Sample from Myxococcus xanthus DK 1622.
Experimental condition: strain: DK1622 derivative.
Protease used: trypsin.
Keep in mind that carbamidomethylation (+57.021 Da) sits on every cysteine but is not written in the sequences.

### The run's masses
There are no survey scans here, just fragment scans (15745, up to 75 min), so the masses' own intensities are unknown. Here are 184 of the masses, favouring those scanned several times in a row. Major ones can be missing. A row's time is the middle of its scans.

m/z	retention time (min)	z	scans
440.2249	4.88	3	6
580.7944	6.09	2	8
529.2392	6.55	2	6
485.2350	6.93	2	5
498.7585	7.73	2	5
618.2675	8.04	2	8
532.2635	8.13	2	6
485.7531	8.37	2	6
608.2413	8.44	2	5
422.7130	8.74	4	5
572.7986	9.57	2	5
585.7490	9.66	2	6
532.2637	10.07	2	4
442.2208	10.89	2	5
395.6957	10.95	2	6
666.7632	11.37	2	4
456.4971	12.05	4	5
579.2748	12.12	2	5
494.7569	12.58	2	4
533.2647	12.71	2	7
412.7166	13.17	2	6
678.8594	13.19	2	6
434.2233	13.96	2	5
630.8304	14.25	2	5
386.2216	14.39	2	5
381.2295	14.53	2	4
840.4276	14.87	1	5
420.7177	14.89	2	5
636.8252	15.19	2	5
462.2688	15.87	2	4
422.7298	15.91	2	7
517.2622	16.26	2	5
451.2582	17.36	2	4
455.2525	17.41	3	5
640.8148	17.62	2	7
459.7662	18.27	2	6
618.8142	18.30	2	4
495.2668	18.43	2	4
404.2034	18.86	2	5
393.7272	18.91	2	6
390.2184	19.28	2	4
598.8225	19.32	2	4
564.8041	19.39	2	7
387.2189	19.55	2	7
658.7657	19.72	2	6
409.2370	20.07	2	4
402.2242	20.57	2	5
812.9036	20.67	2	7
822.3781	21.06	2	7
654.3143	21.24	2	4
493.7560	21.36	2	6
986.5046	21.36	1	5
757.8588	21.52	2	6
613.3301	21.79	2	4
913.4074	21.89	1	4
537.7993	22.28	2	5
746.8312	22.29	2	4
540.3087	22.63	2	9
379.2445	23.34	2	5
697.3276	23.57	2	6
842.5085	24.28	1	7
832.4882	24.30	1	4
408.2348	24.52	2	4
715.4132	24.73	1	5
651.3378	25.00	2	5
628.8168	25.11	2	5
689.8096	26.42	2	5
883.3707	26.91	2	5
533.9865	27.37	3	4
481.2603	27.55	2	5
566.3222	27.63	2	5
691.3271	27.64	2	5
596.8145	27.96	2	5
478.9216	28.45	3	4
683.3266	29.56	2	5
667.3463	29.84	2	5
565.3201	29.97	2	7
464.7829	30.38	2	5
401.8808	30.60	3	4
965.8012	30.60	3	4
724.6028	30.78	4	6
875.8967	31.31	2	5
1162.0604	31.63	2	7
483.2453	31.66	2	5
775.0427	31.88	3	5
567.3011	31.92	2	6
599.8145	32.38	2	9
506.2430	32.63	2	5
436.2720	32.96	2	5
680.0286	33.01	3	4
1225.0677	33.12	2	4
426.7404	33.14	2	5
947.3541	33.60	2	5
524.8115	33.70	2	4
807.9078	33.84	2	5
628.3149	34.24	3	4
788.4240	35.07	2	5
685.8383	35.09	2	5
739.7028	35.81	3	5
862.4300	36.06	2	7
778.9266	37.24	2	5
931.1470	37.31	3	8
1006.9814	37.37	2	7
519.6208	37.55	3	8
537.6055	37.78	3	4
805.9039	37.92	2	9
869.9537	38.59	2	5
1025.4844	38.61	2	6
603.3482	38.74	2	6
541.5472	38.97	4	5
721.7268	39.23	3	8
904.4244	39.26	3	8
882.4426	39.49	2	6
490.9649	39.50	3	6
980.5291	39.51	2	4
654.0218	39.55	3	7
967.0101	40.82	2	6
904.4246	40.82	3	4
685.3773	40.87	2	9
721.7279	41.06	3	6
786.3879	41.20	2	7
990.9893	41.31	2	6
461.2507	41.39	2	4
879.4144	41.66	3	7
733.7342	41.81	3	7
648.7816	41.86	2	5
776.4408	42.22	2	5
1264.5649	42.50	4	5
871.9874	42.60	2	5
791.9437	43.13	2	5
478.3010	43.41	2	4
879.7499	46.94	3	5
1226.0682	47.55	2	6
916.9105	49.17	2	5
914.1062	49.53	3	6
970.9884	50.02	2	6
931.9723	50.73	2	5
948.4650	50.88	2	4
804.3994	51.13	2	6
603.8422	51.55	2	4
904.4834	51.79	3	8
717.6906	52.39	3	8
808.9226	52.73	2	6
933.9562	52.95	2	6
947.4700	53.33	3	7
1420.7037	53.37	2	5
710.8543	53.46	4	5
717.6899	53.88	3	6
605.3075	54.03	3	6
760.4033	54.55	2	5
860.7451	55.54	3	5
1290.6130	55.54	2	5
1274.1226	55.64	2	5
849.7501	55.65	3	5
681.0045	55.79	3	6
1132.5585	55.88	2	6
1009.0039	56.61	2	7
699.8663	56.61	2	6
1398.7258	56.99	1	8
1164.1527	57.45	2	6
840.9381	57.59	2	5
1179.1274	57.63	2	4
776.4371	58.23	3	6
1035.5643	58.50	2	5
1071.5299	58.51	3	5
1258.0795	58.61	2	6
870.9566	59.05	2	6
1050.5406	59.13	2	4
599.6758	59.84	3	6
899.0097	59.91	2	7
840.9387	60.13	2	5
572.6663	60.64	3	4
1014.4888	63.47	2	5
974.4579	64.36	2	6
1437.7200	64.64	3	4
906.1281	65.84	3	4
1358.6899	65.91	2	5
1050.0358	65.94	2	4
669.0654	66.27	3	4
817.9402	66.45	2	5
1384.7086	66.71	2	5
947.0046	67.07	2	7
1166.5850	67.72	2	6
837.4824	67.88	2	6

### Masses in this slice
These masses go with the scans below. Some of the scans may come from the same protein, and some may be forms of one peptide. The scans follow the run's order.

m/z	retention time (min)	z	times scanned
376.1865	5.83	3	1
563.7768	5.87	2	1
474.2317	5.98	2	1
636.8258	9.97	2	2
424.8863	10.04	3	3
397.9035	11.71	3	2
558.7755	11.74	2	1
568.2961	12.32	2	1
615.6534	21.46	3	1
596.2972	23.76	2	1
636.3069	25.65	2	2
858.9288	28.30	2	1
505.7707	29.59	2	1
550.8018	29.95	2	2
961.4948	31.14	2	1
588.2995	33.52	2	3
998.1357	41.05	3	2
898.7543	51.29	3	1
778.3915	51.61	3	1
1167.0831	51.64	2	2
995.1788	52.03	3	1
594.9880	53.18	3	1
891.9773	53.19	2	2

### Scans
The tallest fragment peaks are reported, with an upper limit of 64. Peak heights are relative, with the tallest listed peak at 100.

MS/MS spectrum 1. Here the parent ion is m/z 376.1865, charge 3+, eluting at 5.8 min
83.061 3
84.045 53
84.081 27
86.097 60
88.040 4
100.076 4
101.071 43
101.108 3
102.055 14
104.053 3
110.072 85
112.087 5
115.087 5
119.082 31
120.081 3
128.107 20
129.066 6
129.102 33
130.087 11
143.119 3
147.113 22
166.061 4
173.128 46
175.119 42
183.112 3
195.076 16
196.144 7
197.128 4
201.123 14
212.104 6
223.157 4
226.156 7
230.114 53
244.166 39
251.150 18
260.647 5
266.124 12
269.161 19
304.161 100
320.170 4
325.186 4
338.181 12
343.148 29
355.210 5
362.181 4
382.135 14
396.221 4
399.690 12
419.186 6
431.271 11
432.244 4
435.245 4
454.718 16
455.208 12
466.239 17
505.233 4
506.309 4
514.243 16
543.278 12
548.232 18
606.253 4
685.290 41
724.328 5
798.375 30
Potential peptides:
#1 VTQLHEDER (confidence 99%)
Fragment matches: 84.045 is immonium E-H2O, 86.097 is immonium L/I, 88.040 is immonium D, 101.071 is immonium Q, 102.055 is immonium E, 110.072 is immonium H, 112.087 is immonium R-NH3, 173.128 is a2, 175.119 is y1, 183.112 is b2-H2O, 201.123 is b2, 212.104 is internal TQ-H2O, 223.157 is internal LH-CO, 230.114 is internal TQ, 251.150 is internal LH, 304.161 is y2, 343.148 is y5^2, 382.135 is internal HED, 399.690 is y6^2, 419.186 is y3, 454.718 is y7-H2O^2, 455.208 is y7-NH3^2, 505.233 is y8-H2O^2, 514.243 is y8^2, 548.232 is y4, 685.290 is y5, 798.375 is y6

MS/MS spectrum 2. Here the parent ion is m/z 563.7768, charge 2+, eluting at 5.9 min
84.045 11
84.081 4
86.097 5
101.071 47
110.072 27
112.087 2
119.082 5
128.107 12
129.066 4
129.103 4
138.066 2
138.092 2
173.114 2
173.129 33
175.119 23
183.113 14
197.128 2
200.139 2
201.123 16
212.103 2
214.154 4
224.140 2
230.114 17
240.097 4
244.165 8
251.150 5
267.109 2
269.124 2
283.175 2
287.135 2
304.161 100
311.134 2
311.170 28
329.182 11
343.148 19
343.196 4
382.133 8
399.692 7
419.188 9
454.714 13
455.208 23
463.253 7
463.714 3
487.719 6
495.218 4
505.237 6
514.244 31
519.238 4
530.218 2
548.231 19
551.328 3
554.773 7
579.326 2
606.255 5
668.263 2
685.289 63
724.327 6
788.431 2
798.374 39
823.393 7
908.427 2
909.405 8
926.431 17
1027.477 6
Same neutral mass as scan 1, in a different charge state and at about the same time. Recurring here: that scan's y2, y3, y4, y5, y5^2, y6, y6^2 and y8^2.
Potential peptides:
#1 VTQLHEDER (confidence 99%)
Fragment matches: 84.045 is immonium E-H2O, 86.097 is immonium L/I, 101.071 is immonium Q, 110.072 is immonium H, 112.087 is immonium R-NH3, 173.129 is a2, 175.119 is y1, 183.113 is b2-H2O, 201.123 is b2, 212.103 is internal TQ-H2O, 230.114 is internal TQ, 251.150 is internal LH, 267.109 is internal HE, 287.135 is y2-NH3, 304.161 is y2, 311.170 is b3-H2O, 329.182 is b3, 343.148 is y5^2, 343.196 is internal TQL, 382.133 is internal HED, 399.692 is y6^2, 419.188 is y3, 454.714 is y7-H2O^2, 455.208 is y7-NH3^2, 495.218 is internal LHED, 505.237 is y8-H2O^2, 514.244 is y8^2, 530.218 is y4-H2O, 548.231 is y4, 551.328 is a5, 554.773 is precursor-H2O^2, 579.326 is b5, 668.263 is y5-NH3, 685.289 is y5, 798.374 is y6, 823.393 is b7, 908.427 is y7-H2O, 909.405 is y7-NH3, 926.431 is y7, 1027.477 is y8

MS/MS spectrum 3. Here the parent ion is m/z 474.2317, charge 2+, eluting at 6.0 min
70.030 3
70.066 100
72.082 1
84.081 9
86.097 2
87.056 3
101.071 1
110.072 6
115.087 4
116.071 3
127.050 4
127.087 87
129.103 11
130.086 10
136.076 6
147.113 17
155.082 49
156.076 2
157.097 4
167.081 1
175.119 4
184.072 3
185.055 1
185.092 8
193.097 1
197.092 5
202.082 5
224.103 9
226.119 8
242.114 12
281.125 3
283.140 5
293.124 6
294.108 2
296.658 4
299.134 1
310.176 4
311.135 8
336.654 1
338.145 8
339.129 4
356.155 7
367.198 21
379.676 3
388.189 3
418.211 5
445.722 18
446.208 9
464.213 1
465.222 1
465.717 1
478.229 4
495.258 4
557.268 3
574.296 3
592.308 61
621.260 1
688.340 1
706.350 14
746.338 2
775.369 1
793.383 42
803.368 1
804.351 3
Potential peptides:
#1 GPSNPQGYK (confidence 99%)
Fragment matches: 70.066 is immonium P, 84.081 is immonium K-NH3, 87.056 is immonium N, 101.071 is immonium Q, 127.087 is a2, 129.103 is y1-H2O, 130.086 is y1-NH3, 136.076 is immonium Y, 147.113 is y1, 155.082 is b2, 157.097 is internal PS-CO, 167.081 is internal PS-H2O, 184.072 is internal SN-H2O, 185.092 is internal PS, 202.082 is internal SN, 224.103 is b3-H2O, 226.119 is internal PQ, 242.114 is b3, 281.125 is internal PSN-H2O, 283.140 is internal PQG, 296.658 is y5^2, 299.134 is internal PSN, 310.176 is y2, 338.145 is b4-H2O, 339.129 is b4-NH3, 356.155 is b4, 367.198 is y3, 388.189 is y7-H2O^2, 445.722 is y8^2, 465.222 is precursor-H2O^2, 465.717 is precursor-NH3^2, 478.229 is y4-NH3, 495.258 is y4, 592.308 is y5, 621.260 is b7-NH3, 706.350 is y6, 775.369 is y7-H2O, 793.383 is y7

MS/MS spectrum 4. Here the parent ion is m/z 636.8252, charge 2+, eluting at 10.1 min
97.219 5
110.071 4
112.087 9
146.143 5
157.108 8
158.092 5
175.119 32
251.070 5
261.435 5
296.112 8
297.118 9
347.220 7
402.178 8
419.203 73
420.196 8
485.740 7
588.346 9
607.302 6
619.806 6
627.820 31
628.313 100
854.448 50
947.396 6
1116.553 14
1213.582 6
Potential peptides:
#1 RFDHEATLAGR (confidence 99%)
Fragment matches: 110.071 is immonium H, 112.087 is immonium R-NH3, 157.108 is y1-H2O, 158.092 is y1-NH3, 175.119 is y1, 402.178 is b3-NH3, 419.203 is b3, 420.196 is b7-H2O^2, 485.740 is b8^2, 588.346 is y6, 627.820 is precursor-H2O^2, 628.313 is precursor-NH3^2, 854.448 is y8, 1116.553 is y10

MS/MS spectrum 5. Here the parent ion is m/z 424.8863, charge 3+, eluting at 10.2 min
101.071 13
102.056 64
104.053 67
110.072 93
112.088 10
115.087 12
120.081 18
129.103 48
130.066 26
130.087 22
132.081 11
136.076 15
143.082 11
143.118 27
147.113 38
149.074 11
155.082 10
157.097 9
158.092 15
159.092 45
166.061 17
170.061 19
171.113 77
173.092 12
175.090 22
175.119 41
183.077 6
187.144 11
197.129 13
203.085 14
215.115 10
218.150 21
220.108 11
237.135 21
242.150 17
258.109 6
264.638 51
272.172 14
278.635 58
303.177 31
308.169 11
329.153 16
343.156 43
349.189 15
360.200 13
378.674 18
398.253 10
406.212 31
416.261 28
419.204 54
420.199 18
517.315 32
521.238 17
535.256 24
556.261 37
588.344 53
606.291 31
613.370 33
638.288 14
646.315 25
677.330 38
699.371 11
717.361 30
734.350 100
The same neutral mass as scan 4, at another charge and at about the same time. Shared peaks include scan 4's b3, y1 and y6.
Potential peptides:
#1 RFDHEATLAGR (confidence 99%)
Fragment matches: 102.056 is immonium E, 110.072 is immonium H, 112.088 is immonium R-NH3, 120.081 is immonium F, 158.092 is y1-NH3, 175.119 is y1, 215.115 is y2-NH3, 242.150 is internal LAG, 278.635 is b4^2, 303.177 is y3, 343.156 is b5^2, 378.674 is b6^2, 398.253 is y4-H2O, 416.261 is y4, 419.204 is b3, 420.199 is b7-H2O^2, 517.315 is y5, 556.261 is b4, 588.344 is y6, 699.371 is y7-H2O

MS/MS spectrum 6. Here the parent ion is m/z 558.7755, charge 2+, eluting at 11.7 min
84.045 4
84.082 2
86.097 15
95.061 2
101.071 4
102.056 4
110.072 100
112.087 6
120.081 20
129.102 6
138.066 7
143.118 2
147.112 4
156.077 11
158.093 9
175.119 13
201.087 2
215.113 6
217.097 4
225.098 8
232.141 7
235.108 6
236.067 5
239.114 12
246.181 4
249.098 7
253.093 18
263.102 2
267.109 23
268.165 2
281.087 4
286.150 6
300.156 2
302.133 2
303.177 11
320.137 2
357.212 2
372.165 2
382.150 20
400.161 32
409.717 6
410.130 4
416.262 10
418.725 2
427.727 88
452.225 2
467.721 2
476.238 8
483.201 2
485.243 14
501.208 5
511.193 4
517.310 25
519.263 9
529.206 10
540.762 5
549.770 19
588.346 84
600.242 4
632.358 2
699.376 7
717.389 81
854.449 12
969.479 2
Compared with scan 4, the neutral mass is about 156.10 Da lighter. Shared peaks include scan 4's y1, y6 and y8. Shifted by that mass: that scan's b3 to 263.102 (b2 here).
Potential peptides:
#1 FDHEATLAGR (confidence 99%)
Fragment matches: 84.045 is immonium E-H2O, 86.097 is immonium L/I, 102.056 is immonium E, 110.072 is immonium H, 112.087 is immonium R-NH3, 120.081 is immonium F, 158.093 is y1-NH3, 175.119 is y1, 201.087 is internal EA, 215.113 is y2-NH3, 225.098 is internal DH-CO, 232.141 is y2, 235.108 is a2, 239.114 is internal HE-CO, 249.098 is internal HE-H2O, 253.093 is internal DH, 263.102 is b2, 267.109 is internal HE, 286.150 is y3-NH3, 302.133 is internal EAT, 303.177 is y3, 357.212 is internal ATLA, 372.165 is a3, 382.150 is b3-H2O, 400.161 is b3, 416.262 is y4, 418.725 is y8-H2O^2, 427.727 is y8^2, 476.238 is y9-H2O^2, 485.243 is y9^2, 501.208 is a4, 511.193 is b4-H2O, 517.310 is y5, 529.206 is b4, 549.770 is precursor-H2O^2, 588.346 is y6, 600.242 is b5, 699.376 is y7-H2O, 717.389 is y7, 854.449 is y8, 969.479 is y9

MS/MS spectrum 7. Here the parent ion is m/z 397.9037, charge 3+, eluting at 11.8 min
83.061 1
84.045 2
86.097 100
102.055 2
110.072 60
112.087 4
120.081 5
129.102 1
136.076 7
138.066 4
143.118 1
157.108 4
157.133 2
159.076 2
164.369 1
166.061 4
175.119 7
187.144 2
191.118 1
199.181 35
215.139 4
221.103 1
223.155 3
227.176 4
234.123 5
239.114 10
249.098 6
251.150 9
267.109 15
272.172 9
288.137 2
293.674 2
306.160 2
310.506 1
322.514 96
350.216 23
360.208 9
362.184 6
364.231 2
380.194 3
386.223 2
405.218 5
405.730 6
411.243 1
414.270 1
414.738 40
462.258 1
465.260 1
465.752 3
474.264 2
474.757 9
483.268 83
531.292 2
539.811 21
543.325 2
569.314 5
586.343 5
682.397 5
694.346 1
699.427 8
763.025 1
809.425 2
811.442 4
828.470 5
Potential peptides:
#1 LLHELGTRPR (confidence 99%)
Fragment matches: 84.045 is immonium E-H2O, 86.097 is immonium L/I, 102.055 is immonium E, 110.072 is immonium H, 112.087 is immonium R-NH3, 157.108 is y1-H2O, 159.076 is internal GT, 175.119 is y1, 199.181 is a2, 223.155 is internal LH-CO, 227.176 is b2, 239.114 is internal HE-CO, 249.098 is internal HE-H2O, 251.150 is internal LH, 267.109 is internal HE, 272.172 is y2, 293.674 is y5^2, 322.514 is y8^3, 350.216 is y6^2, 360.208 is y9^3, 362.184 is internal LHE-H2O, 364.231 is b3, 380.194 is internal LHE, 405.730 is y7-H2O^2, 411.243 is y3-NH3, 414.738 is y7^2, 474.264 is y8-H2O^2, 474.757 is y8-NH3^2, 483.268 is y8^2, 531.292 is y9-NH3^2, 539.811 is y9^2, 569.314 is y5-NH3, 586.343 is y5, 682.397 is y6-NH3, 699.427 is y6, 811.442 is y7-NH3, 828.470 is y7

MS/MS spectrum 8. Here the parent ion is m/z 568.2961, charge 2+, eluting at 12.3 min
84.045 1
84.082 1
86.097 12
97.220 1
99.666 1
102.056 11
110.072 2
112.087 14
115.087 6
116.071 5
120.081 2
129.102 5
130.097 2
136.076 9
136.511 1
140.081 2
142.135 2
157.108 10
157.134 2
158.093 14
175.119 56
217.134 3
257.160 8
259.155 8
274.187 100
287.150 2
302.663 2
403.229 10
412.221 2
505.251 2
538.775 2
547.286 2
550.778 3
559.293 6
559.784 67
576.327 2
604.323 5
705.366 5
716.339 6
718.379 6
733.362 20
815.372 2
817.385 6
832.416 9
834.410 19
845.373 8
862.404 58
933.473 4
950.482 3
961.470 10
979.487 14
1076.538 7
Potential peptides:
#1 RFNSVEEVR (confidence 99%)
Fragment matches: 84.045 is immonium E-H2O, 102.056 is immonium E, 112.087 is immonium R-NH3, 120.081 is immonium F, 157.108 is y1-H2O, 158.093 is y1-NH3, 175.119 is y1, 257.160 is y2-NH3, 274.187 is y2, 287.150 is b2-NH3, 302.663 is b5^2, 403.229 is y3, 505.251 is b4, 559.293 is precursor-H2O^2, 559.784 is precursor-NH3^2, 576.327 is a5, 604.323 is b5, 705.366 is a6, 716.339 is b6-NH3, 718.379 is y6, 733.362 is b6, 832.416 is y7, 834.410 is a7, 845.373 is b7-NH3, 862.404 is b7, 933.473 is a8, 961.470 is b8, 979.487 is y8

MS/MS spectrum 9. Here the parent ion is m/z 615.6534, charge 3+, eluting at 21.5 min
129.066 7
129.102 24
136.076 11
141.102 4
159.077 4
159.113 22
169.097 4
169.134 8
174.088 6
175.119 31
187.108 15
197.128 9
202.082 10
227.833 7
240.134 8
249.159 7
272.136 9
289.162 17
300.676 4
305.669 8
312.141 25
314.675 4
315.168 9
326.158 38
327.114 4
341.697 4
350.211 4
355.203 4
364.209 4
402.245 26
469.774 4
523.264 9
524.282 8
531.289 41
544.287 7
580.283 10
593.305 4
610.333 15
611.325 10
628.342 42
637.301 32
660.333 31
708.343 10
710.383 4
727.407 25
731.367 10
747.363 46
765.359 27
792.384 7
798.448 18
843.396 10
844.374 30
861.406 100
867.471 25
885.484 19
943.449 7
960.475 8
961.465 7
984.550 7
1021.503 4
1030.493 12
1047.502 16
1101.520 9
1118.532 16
Potential peptides:
#1 KNLANSVASVNSEEINR (confidence 99%)
Fragment matches: 159.077 is internal AS, 159.113 is internal SV-CO, 169.097 is internal SV-H2O, 174.088 is internal NS-CO, 175.119 is y1, 187.108 is internal SV, 202.082 is internal NS, 272.136 is y2-NH3, 289.162 is y2, 305.669 is b6-H2O^2, 314.675 is b6^2, 355.203 is b7-H2O^2, 364.209 is b7^2, 402.245 is y3, 524.282 is b5-NH3, 531.289 is y4, 610.333 is b6-H2O, 628.342 is b6, 660.333 is y5, 710.383 is b7-NH3, 727.407 is b7, 747.363 is y6, 798.448 is b8, 843.396 is y7-H2O, 844.374 is y7-NH3, 861.406 is y7, 867.471 is b9-H2O, 885.484 is b9, 943.449 is y8-NH3, 960.475 is y8, 984.550 is b10, 1047.502 is y9, 1101.520 is y10-NH3

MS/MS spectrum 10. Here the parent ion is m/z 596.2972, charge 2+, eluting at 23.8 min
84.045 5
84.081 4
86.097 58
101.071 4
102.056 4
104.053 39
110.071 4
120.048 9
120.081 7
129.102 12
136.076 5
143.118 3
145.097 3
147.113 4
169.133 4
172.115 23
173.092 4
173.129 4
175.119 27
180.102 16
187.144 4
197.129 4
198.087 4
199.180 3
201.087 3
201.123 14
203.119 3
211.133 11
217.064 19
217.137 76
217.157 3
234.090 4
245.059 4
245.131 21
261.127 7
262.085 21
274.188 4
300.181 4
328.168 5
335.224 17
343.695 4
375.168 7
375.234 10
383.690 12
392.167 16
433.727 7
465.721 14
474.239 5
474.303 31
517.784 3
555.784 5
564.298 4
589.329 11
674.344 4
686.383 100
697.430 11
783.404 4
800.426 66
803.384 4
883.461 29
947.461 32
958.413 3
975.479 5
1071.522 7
Potential peptides:
#1 MLM(+15.99)NPDVTVR (confidence 99%)
Fragment matches: 86.097 is immonium L/I, 104.053 is immonium M, 173.129 is internal VT-CO, 175.119 is y1, 201.123 is internal VT, 217.137 is a2, 234.090 is internal M(+15.99)N-CO, 245.131 is b2, 261.127 is internal LM(+15.99), 262.085 is internal M(+15.99)N, 274.188 is y2, 328.168 is b3-CH4SO, 343.695 is y6^2, 375.168 is internal LM(+15.99)N, 375.234 is y3, 392.167 is b3, 465.721 is y8-NH3^2, 474.239 is y8^2, 474.303 is y4, 564.298 is precursor-CH4SO^2, 589.329 is y5, 686.383 is y6, 783.404 is y7-NH3, 800.426 is y7, 883.461 is y8-CH4SO, 947.461 is y8

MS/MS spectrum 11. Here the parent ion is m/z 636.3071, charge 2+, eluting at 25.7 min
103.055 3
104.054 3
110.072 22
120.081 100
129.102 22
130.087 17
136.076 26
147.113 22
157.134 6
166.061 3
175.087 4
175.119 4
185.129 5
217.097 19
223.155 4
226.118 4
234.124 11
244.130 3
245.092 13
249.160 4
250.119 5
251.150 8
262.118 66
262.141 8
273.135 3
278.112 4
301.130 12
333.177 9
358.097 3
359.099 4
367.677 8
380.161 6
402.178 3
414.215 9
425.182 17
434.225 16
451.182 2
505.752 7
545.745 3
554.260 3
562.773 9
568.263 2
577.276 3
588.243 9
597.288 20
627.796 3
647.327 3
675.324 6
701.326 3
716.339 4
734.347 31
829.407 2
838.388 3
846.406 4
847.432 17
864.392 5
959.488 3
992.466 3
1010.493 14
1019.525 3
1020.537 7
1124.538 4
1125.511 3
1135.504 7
Potential peptides:
#1 FNYLHYTADK (confidence 99%)
Fragment matches: 110.072 is immonium H, 120.081 is immonium F, 129.102 is y1-H2O, 130.087 is y1-NH3, 136.076 is immonium Y, 147.113 is y1, 223.155 is internal LH-CO, 234.124 is a2, 244.130 is y2-H2O, 245.092 is b2-NH3, 250.119 is internal NY-CO, 251.150 is internal LH, 262.118 is b2, 262.141 is y2, 273.135 is internal HY-CO, 278.112 is internal NY, 301.130 is internal HY, 333.177 is y3, 367.677 is y6^2, 402.178 is internal HYT, 414.215 is internal YLH, 425.182 is b3, 434.225 is y4, 451.182 is internal YTAD, 505.752 is y8^2, 554.260 is y9-NH3^2, 562.773 is y9^2, 577.276 is internal YLHY, 597.288 is y5, 627.796 is precursor-NH3^2, 647.327 is a5, 675.324 is b5, 716.339 is y6-H2O, 734.347 is y6, 838.388 is b6, 847.432 is y7, 992.466 is b8-H2O, 1124.538 is y9, 1125.511 is b9

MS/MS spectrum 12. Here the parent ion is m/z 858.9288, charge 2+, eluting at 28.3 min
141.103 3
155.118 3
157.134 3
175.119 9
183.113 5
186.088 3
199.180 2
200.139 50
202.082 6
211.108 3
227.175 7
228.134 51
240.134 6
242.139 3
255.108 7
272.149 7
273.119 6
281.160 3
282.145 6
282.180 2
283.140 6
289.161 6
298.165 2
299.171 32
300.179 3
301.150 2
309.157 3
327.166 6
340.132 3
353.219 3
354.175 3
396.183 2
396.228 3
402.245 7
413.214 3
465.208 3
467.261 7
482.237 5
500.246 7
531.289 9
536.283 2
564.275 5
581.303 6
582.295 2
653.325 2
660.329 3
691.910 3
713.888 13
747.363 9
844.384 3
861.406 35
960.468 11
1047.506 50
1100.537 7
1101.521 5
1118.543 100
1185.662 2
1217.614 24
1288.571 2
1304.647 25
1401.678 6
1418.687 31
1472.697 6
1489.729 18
Against scan 9, this peptide measures about 128.10 Da lighter. Shared peaks include that scan's y2, y3, y4, y5, y6, y7, y8 and y9. Shifted by that mass: scan 9's b6 to 500.246 (b5 here).
Potential peptides:
#1 NLANSVASVNSEEINR (confidence 99%)
Fragment matches: 175.119 is y1, 186.088 is internal AN, 200.139 is a2, 202.082 is internal NS, 211.108 is b2-NH3, 228.134 is b2, 255.108 is internal ANS-H2O, 273.119 is internal ANS, 281.160 is b3-H2O, 282.145 is b3-NH3, 283.140 is internal NSV-H2O, 289.161 is y2, 299.171 is b3, 301.150 is internal NSV, 402.245 is y3, 413.214 is b4, 482.237 is b5-H2O, 500.246 is b5, 531.289 is y4, 581.303 is b6-H2O, 653.325 is b7-NH3, 660.329 is y5, 747.363 is y6, 844.384 is y7-NH3, 861.406 is y7, 960.468 is y8, 1047.506 is y9, 1100.537 is y10-H2O, 1101.521 is y10-NH3, 1118.543 is y10, 1217.614 is y11, 1304.647 is y12, 1418.687 is y13, 1472.697 is y14-NH3, 1489.729 is y14

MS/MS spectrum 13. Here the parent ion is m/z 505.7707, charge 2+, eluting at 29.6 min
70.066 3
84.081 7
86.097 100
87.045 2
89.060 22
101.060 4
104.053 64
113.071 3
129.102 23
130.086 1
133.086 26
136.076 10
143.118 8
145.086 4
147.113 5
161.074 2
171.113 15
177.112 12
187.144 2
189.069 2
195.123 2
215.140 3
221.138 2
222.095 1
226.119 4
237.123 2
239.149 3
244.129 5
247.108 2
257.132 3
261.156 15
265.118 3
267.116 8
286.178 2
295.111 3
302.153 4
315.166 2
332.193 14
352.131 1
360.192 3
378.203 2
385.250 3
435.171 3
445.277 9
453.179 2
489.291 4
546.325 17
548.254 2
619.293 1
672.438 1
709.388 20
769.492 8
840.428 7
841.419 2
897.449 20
Potential peptides:
#1 LGMYTLANK (confidence 98%)
Fragment matches: 84.081 is immonium K-NH3, 86.097 is immonium L/I, 104.053 is immonium M, 129.102 is y1-H2O, 130.086 is y1-NH3, 136.076 is immonium Y, 143.118 is a2, 147.113 is y1, 161.074 is internal GM-CO, 171.113 is b2, 187.144 is internal TL-CO, 189.069 is internal GM, 215.140 is internal TL, 237.123 is internal YT-CO, 244.129 is y2-NH3, 247.108 is internal YT-H2O, 261.156 is y2, 265.118 is internal YT, 267.116 is internal MY-CO, 286.178 is internal TLA, 295.111 is internal MY, 302.153 is b3, 315.166 is y3-NH3, 332.193 is y3, 352.131 is internal GMY, 360.192 is internal YTL-H2O, 378.203 is internal YTL, 445.277 is y4, 453.179 is internal GMYT, 546.325 is y5, 548.254 is b5-H2O, 709.388 is y6, 840.428 is y7, 897.449 is y8

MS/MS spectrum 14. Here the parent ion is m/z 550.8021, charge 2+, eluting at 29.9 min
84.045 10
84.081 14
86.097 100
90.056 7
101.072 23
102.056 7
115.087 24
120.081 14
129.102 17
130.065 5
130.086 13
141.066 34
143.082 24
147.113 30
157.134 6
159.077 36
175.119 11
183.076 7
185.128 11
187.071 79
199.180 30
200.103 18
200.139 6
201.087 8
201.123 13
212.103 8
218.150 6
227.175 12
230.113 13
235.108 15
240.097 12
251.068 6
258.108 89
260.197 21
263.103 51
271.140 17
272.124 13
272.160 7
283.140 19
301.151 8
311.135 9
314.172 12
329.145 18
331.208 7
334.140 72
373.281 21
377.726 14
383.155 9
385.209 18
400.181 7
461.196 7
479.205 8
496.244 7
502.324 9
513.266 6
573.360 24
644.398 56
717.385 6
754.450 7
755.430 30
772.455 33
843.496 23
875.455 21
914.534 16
Potential peptides:
#1 ADAAQAAELLK (confidence 99%)
Fragment matches: 84.045 is immonium E-H2O, 84.081 is immonium K-NH3, 86.097 is immonium L/I, 101.072 is immonium Q, 102.056 is immonium E, 115.087 is internal AA-CO, 129.102 is y1-H2O, 130.086 is y1-NH3, 143.082 is internal AA, 147.113 is y1, 159.077 is a2, 183.076 is internal AE-H2O, 187.071 is b2, 199.180 is internal LL-CO, 200.103 is internal AQ, 201.087 is internal AE, 227.175 is internal LL, 230.113 is a3, 240.097 is b3-H2O, 258.108 is b3, 260.197 is y2, 271.140 is internal AAQ, 272.124 is internal AAE, 301.151 is a4, 311.135 is b4-H2O, 314.172 is internal AEL, 329.145 is b4, 373.281 is y3, 377.726 is y7-H2O^2, 385.209 is internal AAEL, 400.181 is internal QAAE, 502.324 is y4, 573.360 is y5, 644.398 is y6, 754.450 is y7-H2O, 755.430 is y7-NH3, 772.455 is y7, 843.496 is y8, 914.534 is y9

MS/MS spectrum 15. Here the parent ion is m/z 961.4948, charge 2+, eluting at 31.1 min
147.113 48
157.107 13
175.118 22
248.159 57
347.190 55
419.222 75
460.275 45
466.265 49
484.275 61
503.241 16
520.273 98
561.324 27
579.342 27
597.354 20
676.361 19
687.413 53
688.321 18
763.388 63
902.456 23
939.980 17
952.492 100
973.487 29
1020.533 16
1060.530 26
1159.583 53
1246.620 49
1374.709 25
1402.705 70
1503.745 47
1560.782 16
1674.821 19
Potential peptides:
#1 RDLSSETLASVSGVTGNTK (confidence 99%)
Fragment matches: 147.113 is y1, 248.159 is y2, 419.222 is y4, 503.241 is y5-NH3, 520.273 is y5, 676.361 is y7, 688.321 is b6, 763.388 is y8, 902.456 is b8, 952.492 is precursor-H2O^2, 973.487 is b9, 1020.533 is y11, 1060.530 is b10, 1159.583 is b11, 1246.620 is b12, 1374.709 is a14, 1402.705 is b14, 1503.745 is b15, 1560.782 is b16, 1674.821 is b17

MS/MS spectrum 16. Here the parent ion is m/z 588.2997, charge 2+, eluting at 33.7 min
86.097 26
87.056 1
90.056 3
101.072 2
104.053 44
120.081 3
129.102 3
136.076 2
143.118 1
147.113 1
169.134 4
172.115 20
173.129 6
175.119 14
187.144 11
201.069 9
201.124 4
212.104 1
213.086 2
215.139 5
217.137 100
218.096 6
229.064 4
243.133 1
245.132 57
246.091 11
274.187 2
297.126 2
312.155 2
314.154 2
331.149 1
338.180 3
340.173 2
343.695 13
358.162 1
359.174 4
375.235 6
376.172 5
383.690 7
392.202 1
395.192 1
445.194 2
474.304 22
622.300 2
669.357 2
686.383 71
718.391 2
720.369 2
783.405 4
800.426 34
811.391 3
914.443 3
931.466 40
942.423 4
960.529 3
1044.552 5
Compared with scan 10, the neutral mass is about 15.99 Da lighter. Shared peaks include that scan's b2, y1, y2, y3, y4, y6, y6^2 and y7. Moved by the same mass: scan 10's b3 to 376.172, y8 to 931.466.
Potential peptides:
#1 MLMNPDVTVR (confidence 99%)
Fragment matches: 86.097 is immonium L/I, 87.056 is immonium N, 104.053 is immonium M, 173.129 is internal VT-CO, 175.119 is y1, 201.124 is internal VT, 212.104 is internal NP, 213.086 is internal PD, 217.137 is a2, 218.096 is internal MN-CO, 245.132 is b2, 246.091 is internal MN, 274.187 is y2, 312.155 is internal PDV, 343.695 is y6^2, 358.162 is b3-H2O, 359.174 is internal LMN, 375.235 is y3, 376.172 is b3, 392.202 is y7-NH3^2, 474.304 is y4, 669.357 is y6-NH3, 686.383 is y6, 783.405 is y7-NH3, 800.426 is y7, 914.443 is y8-NH3, 931.466 is y8, 1044.552 is y9

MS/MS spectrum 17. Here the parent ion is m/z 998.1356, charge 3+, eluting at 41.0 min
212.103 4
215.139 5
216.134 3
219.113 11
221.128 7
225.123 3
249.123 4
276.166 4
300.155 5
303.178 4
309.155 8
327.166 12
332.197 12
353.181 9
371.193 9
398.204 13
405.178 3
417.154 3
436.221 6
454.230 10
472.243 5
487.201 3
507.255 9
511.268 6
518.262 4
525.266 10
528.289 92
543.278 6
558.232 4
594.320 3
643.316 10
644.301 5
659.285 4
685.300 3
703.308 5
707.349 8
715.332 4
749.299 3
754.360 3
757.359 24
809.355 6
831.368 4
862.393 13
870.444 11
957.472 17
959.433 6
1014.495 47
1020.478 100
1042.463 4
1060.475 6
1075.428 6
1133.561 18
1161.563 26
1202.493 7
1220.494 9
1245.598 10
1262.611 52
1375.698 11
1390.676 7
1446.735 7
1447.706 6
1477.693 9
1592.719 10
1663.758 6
Potential peptides:
#1 ELQTACQQTCPTQAITFGSLNDPQQR (confidence 99%)
Fragment matches: 215.139 is a2, 221.128 is internal TF-CO, 225.123 is b2-H2O, 249.123 is internal TF, 303.178 is y2, 309.155 is internal PTQ-H2O, 327.166 is internal PTQ, 353.181 is b3-H2O, 371.193 is b3, 398.204 is internal PTQA, 417.154 is internal CQQ, 454.230 is b4-H2O, 472.243 is b4, 487.201 is internal QTCP, 511.268 is y4-NH3, 525.266 is b5-H2O, 528.289 is y4, 543.278 is b5, 643.316 is y5, 685.300 is b6-H2O, 703.308 is b6, 757.359 is y6, 831.368 is b7, 870.444 is y7, 957.472 is y8, 959.433 is b8, 1014.495 is y9, 1042.463 is b9-H2O, 1060.475 is b9, 1161.563 is y10, 1202.493 is b10-H2O, 1220.494 is b10, 1245.598 is y11-NH3, 1262.611 is y11, 1375.698 is y12, 1446.735 is y13

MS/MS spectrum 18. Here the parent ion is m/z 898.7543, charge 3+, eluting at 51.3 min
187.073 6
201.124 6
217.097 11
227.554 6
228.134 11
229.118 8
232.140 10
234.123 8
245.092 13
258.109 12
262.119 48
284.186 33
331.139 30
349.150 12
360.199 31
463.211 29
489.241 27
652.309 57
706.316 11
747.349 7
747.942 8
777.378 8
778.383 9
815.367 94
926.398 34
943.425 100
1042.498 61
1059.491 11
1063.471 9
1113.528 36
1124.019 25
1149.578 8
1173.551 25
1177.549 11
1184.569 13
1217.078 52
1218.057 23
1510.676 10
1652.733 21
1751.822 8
Potential peptides:
#1 FNSVEEVRDTFGEAAVQYYEQGR (confidence 99%)
Fragment matches: 187.073 is internal GE, 201.124 is internal VE-CO, 228.134 is internal VQ, 229.118 is internal VE, 232.140 is y2, 234.123 is a2, 245.092 is b2-NH3, 258.109 is internal EQ, 262.119 is b2, 331.139 is b3-H2O, 349.150 is b3, 360.199 is y3, 463.211 is y7-H2O^2, 489.241 is y4, 652.309 is y5, 815.367 is y6, 926.398 is y7-NH3, 943.425 is y7, 1042.498 is y8, 1059.491 is y18^2, 1113.528 is y9, 1124.019 is y19^2, 1173.551 is y20^2, 1177.549 is b10, 1184.569 is y10, 1217.078 is y21^2, 1510.676 is b13, 1751.822 is b16

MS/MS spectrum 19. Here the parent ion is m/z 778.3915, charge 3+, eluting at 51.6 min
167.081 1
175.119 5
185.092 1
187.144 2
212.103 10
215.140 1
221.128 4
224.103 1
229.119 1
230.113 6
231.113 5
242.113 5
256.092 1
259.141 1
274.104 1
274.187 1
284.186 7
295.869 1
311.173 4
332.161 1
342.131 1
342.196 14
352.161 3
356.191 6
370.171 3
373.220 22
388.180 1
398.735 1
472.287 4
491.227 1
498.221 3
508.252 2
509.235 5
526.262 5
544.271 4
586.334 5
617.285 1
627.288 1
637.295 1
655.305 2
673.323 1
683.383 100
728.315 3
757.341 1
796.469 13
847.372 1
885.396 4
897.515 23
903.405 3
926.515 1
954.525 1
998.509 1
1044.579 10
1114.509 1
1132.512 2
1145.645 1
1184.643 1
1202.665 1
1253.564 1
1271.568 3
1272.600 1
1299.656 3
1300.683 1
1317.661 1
Potential peptides:
#1 GTTQGVETELDGTFTLPNVPTR (confidence 99%)
Fragment matches: 175.119 is y1, 187.144 is internal TL-CO, 212.103 is internal PN, 215.140 is internal TL, 229.119 is internal VE, 230.113 is internal TQ, 242.113 is b3-H2O, 256.092 is internal DGT-H2O, 259.141 is y2-NH3, 274.104 is internal DGT, 311.173 is internal PNV, 342.196 is y6^2, 356.191 is y3-NH3, 370.171 is b4-H2O, 373.220 is y3, 388.180 is b4, 398.735 is y7^2, 472.287 is y4, 526.262 is b6-H2O, 544.271 is b6, 586.334 is y5, 655.305 is b7-H2O, 673.323 is b7, 683.383 is y6, 757.341 is b8-NH3, 796.469 is y7, 885.396 is b9-H2O, 897.515 is y8, 903.405 is b9, 1044.579 is y9, 1114.509 is b11-NH3, 1145.645 is y10, 1184.643 is y11-H2O, 1202.665 is y11, 1271.568 is b13-H2O, 1299.656 is y12-H2O, 1317.661 is y12

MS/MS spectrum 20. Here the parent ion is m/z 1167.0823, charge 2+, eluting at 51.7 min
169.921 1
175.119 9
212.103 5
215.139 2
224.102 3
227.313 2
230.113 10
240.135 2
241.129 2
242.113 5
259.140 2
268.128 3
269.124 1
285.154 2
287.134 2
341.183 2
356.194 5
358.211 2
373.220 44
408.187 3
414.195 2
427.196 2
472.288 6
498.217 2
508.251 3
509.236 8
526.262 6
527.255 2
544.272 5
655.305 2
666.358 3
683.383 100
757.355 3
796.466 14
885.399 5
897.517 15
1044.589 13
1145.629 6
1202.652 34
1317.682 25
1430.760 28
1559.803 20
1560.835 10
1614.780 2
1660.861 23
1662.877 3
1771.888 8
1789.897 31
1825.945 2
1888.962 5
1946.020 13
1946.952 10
The same neutral mass as scan 19, in a different charge state and at about the same time. Shared peaks include that scan's y4, y6, y7, y8, y9, y10, y11 and y12.
Potential peptides:
#1 GTTQGVETELDGTFTLPNVPTR (confidence 98%)
Fragment matches: 175.119 is y1, 212.103 is internal PN, 215.139 is internal TL, 230.113 is internal TQ, 242.113 is b3-H2O, 259.140 is y2-NH3, 269.124 is internal TQG-H2O, 285.154 is internal QGV, 287.134 is internal TQG, 356.194 is y3-NH3, 373.220 is y3, 414.195 is internal QGVE, 427.196 is b5-H2O, 472.288 is y4, 526.262 is b6-H2O, 544.272 is b6, 655.305 is b7-H2O, 666.358 is y6-NH3, 683.383 is y6, 796.466 is y7, 885.399 is b9-H2O, 897.517 is y8, 1044.589 is y9, 1145.629 is y10, 1202.652 is y11, 1317.682 is y12, 1430.760 is y13, 1559.803 is y14, 1660.861 is y15, 1771.888 is y16-H2O, 1789.897 is y16, 1888.962 is y17

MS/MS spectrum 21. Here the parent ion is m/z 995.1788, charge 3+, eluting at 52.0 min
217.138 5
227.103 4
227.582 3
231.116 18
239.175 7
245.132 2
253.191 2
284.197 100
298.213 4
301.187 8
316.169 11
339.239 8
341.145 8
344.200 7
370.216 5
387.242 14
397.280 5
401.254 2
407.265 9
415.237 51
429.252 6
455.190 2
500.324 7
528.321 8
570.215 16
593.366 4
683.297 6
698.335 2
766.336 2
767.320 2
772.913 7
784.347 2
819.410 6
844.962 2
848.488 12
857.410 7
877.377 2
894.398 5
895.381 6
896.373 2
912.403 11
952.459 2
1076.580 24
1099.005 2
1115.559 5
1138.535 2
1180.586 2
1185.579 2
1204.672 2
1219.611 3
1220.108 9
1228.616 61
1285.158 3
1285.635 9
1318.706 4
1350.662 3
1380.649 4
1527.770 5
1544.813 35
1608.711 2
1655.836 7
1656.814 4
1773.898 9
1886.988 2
Potential peptides:
#1 AIVMIPENNDLTQPENKPMPSASVFIK (confidence 99%)
Fragment matches: 217.138 is internal MI-CO, 227.103 is internal PE, 231.116 is internal VM, 245.132 is internal MI, 284.197 is b3, 341.145 is internal PEN, 344.200 is internal IVM, 387.242 is a4, 407.265 is y3, 415.237 is b4, 455.190 is internal PENN, 500.324 is a5, 528.321 is b5, 570.215 is internal PENND, 593.366 is y5, 683.297 is internal PENNDL, 772.913 is y14^2, 848.488 is y8, 1076.580 is y10, 1115.559 is y20^2, 1204.672 is y11, 1219.611 is y22-H2O^2, 1220.108 is y22-NH3^2, 1228.616 is y22^2, 1285.158 is y23^2, 1318.706 is y12, 1350.662 is y24^2, 1527.770 is y14-NH3, 1544.813 is y14, 1655.836 is y15-NH3, 1773.898 is y16, 1886.988 is y17

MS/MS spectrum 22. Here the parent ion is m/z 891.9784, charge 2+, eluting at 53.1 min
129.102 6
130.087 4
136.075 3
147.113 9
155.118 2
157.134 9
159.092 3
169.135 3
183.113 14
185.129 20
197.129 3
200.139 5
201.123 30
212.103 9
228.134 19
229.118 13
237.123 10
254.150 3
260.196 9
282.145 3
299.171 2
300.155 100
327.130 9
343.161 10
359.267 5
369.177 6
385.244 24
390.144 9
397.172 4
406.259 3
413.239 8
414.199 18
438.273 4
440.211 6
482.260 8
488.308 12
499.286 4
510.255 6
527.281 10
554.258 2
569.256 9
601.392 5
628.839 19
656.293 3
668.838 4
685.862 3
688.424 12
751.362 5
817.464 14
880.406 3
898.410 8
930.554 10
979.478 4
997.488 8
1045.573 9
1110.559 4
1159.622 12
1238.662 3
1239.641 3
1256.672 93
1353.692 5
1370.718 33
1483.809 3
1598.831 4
Potential peptides:
#1 IADINPNDIESIEVLK (confidence 99%)
Fragment matches: 129.102 is y1-H2O, 130.087 is y1-NH3, 147.113 is y1, 157.134 is a2, 183.113 is internal SI-H2O, 185.129 is b2, 200.139 is internal IN-CO, 201.123 is internal SI, 212.103 is internal NP, 228.134 is internal IN, 229.118 is internal DI, 260.196 is y2, 282.145 is b3-H2O, 300.155 is b3, 327.130 is internal PND, 343.161 is internal DIN, 359.267 is y3, 385.244 is a4, 413.239 is b4, 414.199 is internal ADIN, 440.211 is internal DINP, 488.308 is y4, 499.286 is a5, 510.255 is b5-NH3, 527.281 is b5, 569.256 is internal PNDIE, 601.392 is y5, 628.839 is y11^2, 656.293 is internal PNDIES, 685.862 is y12^2, 688.424 is y6, 817.464 is y7, 930.554 is y8, 1045.573 is y9, 1159.622 is y10, 1238.662 is y11-H2O, 1239.641 is y11-NH3, 1256.672 is y11, 1353.692 is y12-NH3, 1370.718 is y12, 1483.809 is y13, 1598.831 is y14

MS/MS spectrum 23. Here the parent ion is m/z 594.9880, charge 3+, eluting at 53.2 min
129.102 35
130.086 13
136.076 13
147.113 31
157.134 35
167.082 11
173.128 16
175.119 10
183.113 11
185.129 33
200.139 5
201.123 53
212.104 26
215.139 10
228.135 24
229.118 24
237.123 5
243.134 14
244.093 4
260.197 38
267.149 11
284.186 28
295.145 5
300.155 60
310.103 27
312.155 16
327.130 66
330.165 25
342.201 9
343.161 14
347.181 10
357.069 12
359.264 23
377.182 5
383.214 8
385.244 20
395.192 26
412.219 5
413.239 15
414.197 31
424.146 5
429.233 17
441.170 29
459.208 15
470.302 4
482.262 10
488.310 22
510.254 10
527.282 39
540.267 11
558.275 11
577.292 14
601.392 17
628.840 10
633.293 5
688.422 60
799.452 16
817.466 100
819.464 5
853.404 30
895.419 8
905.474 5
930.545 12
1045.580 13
Same neutral mass as scan 22, at another charge and at about the same time. Shared peaks include that scan's y3, y4, y5, y6, y7, y8, y9 and y11^2.
Potential peptides:
#1 IADINPNDIESIEVLK (confidence 99%)
Fragment matches: 129.102 is y1-H2O, 130.086 is y1-NH3, 147.113 is y1, 157.134 is a2, 173.128 is internal SI-CO, 183.113 is internal SI-H2O, 185.129 is b2, 200.139 is internal IN-CO, 201.123 is internal SI, 212.104 is internal NP, 215.139 is internal IE-CO, 228.135 is internal IN, 229.118 is internal DI, 243.134 is internal IE, 260.197 is y2, 300.155 is b3, 312.155 is internal IES-H2O, 327.130 is internal PND, 330.165 is internal IES, 342.201 is internal IEV, 343.161 is internal DIN, 359.264 is y3, 385.244 is a4, 413.239 is b4, 414.197 is internal ADIN, 429.233 is internal SIEV, 441.170 is internal NPND, 459.208 is internal ESIE, 470.302 is y4-H2O, 488.310 is y4, 510.254 is b5-NH3, 527.282 is b5, 601.392 is y5, 628.840 is y11^2, 688.422 is y6, 799.452 is y7-H2O, 817.466 is y7, 853.404 is b8, 930.545 is y8, 1045.580 is y9

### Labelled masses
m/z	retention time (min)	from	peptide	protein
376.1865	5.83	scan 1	VTQLHEDER	Molybdopterin oxidoreductase, iron-sulfur binding subunit (Q1CZF9)
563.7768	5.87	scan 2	VTQLHEDER	Molybdopterin oxidoreductase, iron-sulfur binding subunit (Q1CZF9)
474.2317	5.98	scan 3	GPSNPQGYK	Molybdopterin oxidoreductase, iron-sulfur binding subunit (Q1CZF9)
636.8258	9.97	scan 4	RFDHEATLAGR	TonB-dependent receptor (Q1D365)
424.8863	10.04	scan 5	RFDHEATLAGR	TonB-dependent receptor (Q1D365)
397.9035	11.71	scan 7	LLHELGTRPR	Molybdopterin oxidoreductase, iron-sulfur binding subunit (Q1CZF9)
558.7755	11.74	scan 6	FDHEATLAGR	TonB-dependent receptor (Q1D365)
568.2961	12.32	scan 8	RFNSVEEVR	TonB-dependent receptor (Q1D365)
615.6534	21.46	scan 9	KNLANSVASVNSEEINR	TonB-dependent receptor (Q1D365)
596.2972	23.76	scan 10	MLM(+15.99)NPDVTVR	Molybdopterin oxidoreductase, iron-sulfur binding subunit (Q1CZF9)
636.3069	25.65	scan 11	FNYLHYTADK	Molybdopterin oxidoreductase, iron-sulfur binding subunit (Q1CZF9)
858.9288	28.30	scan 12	NLANSVASVNSEEINR	TonB-dependent receptor (Q1D365)
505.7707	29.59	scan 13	LGMYTLANK	TonB-dependent receptor (Q1D365)
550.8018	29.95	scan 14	ADAAQAAELLK	Type III secretion apparatus lipoprotein, YscJ/HrcJ family (Q1D9L4)
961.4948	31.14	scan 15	RDLSSETLASVSGVTGNTK	TonB-dependent receptor (Q1D365)
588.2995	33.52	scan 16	MLMNPDVTVR	Molybdopterin oxidoreductase, iron-sulfur binding subunit (Q1CZF9)
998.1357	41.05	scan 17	ELQTACQQTCPTQAITFGSLNDPQQR	Molybdopterin oxidoreductase, iron-sulfur binding subunit (Q1CZF9)
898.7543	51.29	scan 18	FNSVEEVRDTFGEAAVQYYEQGR	TonB-dependent receptor (Q1D365)
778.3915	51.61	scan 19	GTTQGVETELDGTFTLPNVPTR	TonB-dependent receptor (Q1D365)
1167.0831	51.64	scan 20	GTTQGVETELDGTFTLPNVPTR	TonB-dependent receptor (Q1D365)
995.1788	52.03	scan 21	AIVMIPENNDLTQPENKPMPSASVFIK	Type III secretion apparatus lipoprotein, YscJ/HrcJ family (Q1D9L4)
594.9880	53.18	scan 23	IADINPNDIESIEVLK	TonB-dependent receptor (Q1D365)
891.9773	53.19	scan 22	IADINPNDIESIEVLK	TonB-dependent receptor (Q1D365)

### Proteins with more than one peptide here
- Scans 1, 2, 3, 7, 10, 11, 16 and 17: 6 peptides of Molybdopterin oxidoreductase, iron-sulfur binding subunit (MXAN_6079, Q1CZF9). These scans cover residues 811-819, 933-942, 948-957, 990-1024 and 1028-1037 of its 1064 residues.
- Scans 4, 5, 6, 8, 9, 12, 13, 15, 18, 19, 20, 22 and 23: 10 peptides of TonB-dependent receptor (MXAN_4746, Q1D365). These scans cover residues 28-49, 98-114, 201-216, 253-261 and 266-319 of its 956 residues.
- Scans 14 and 21: 2 peptides of Type III secretion apparatus lipoprotein, YscJ/HrcJ family (MXAN_2439, Q1D9L4). These scans cover residues 68-78 and 132-158 of its 272 residues.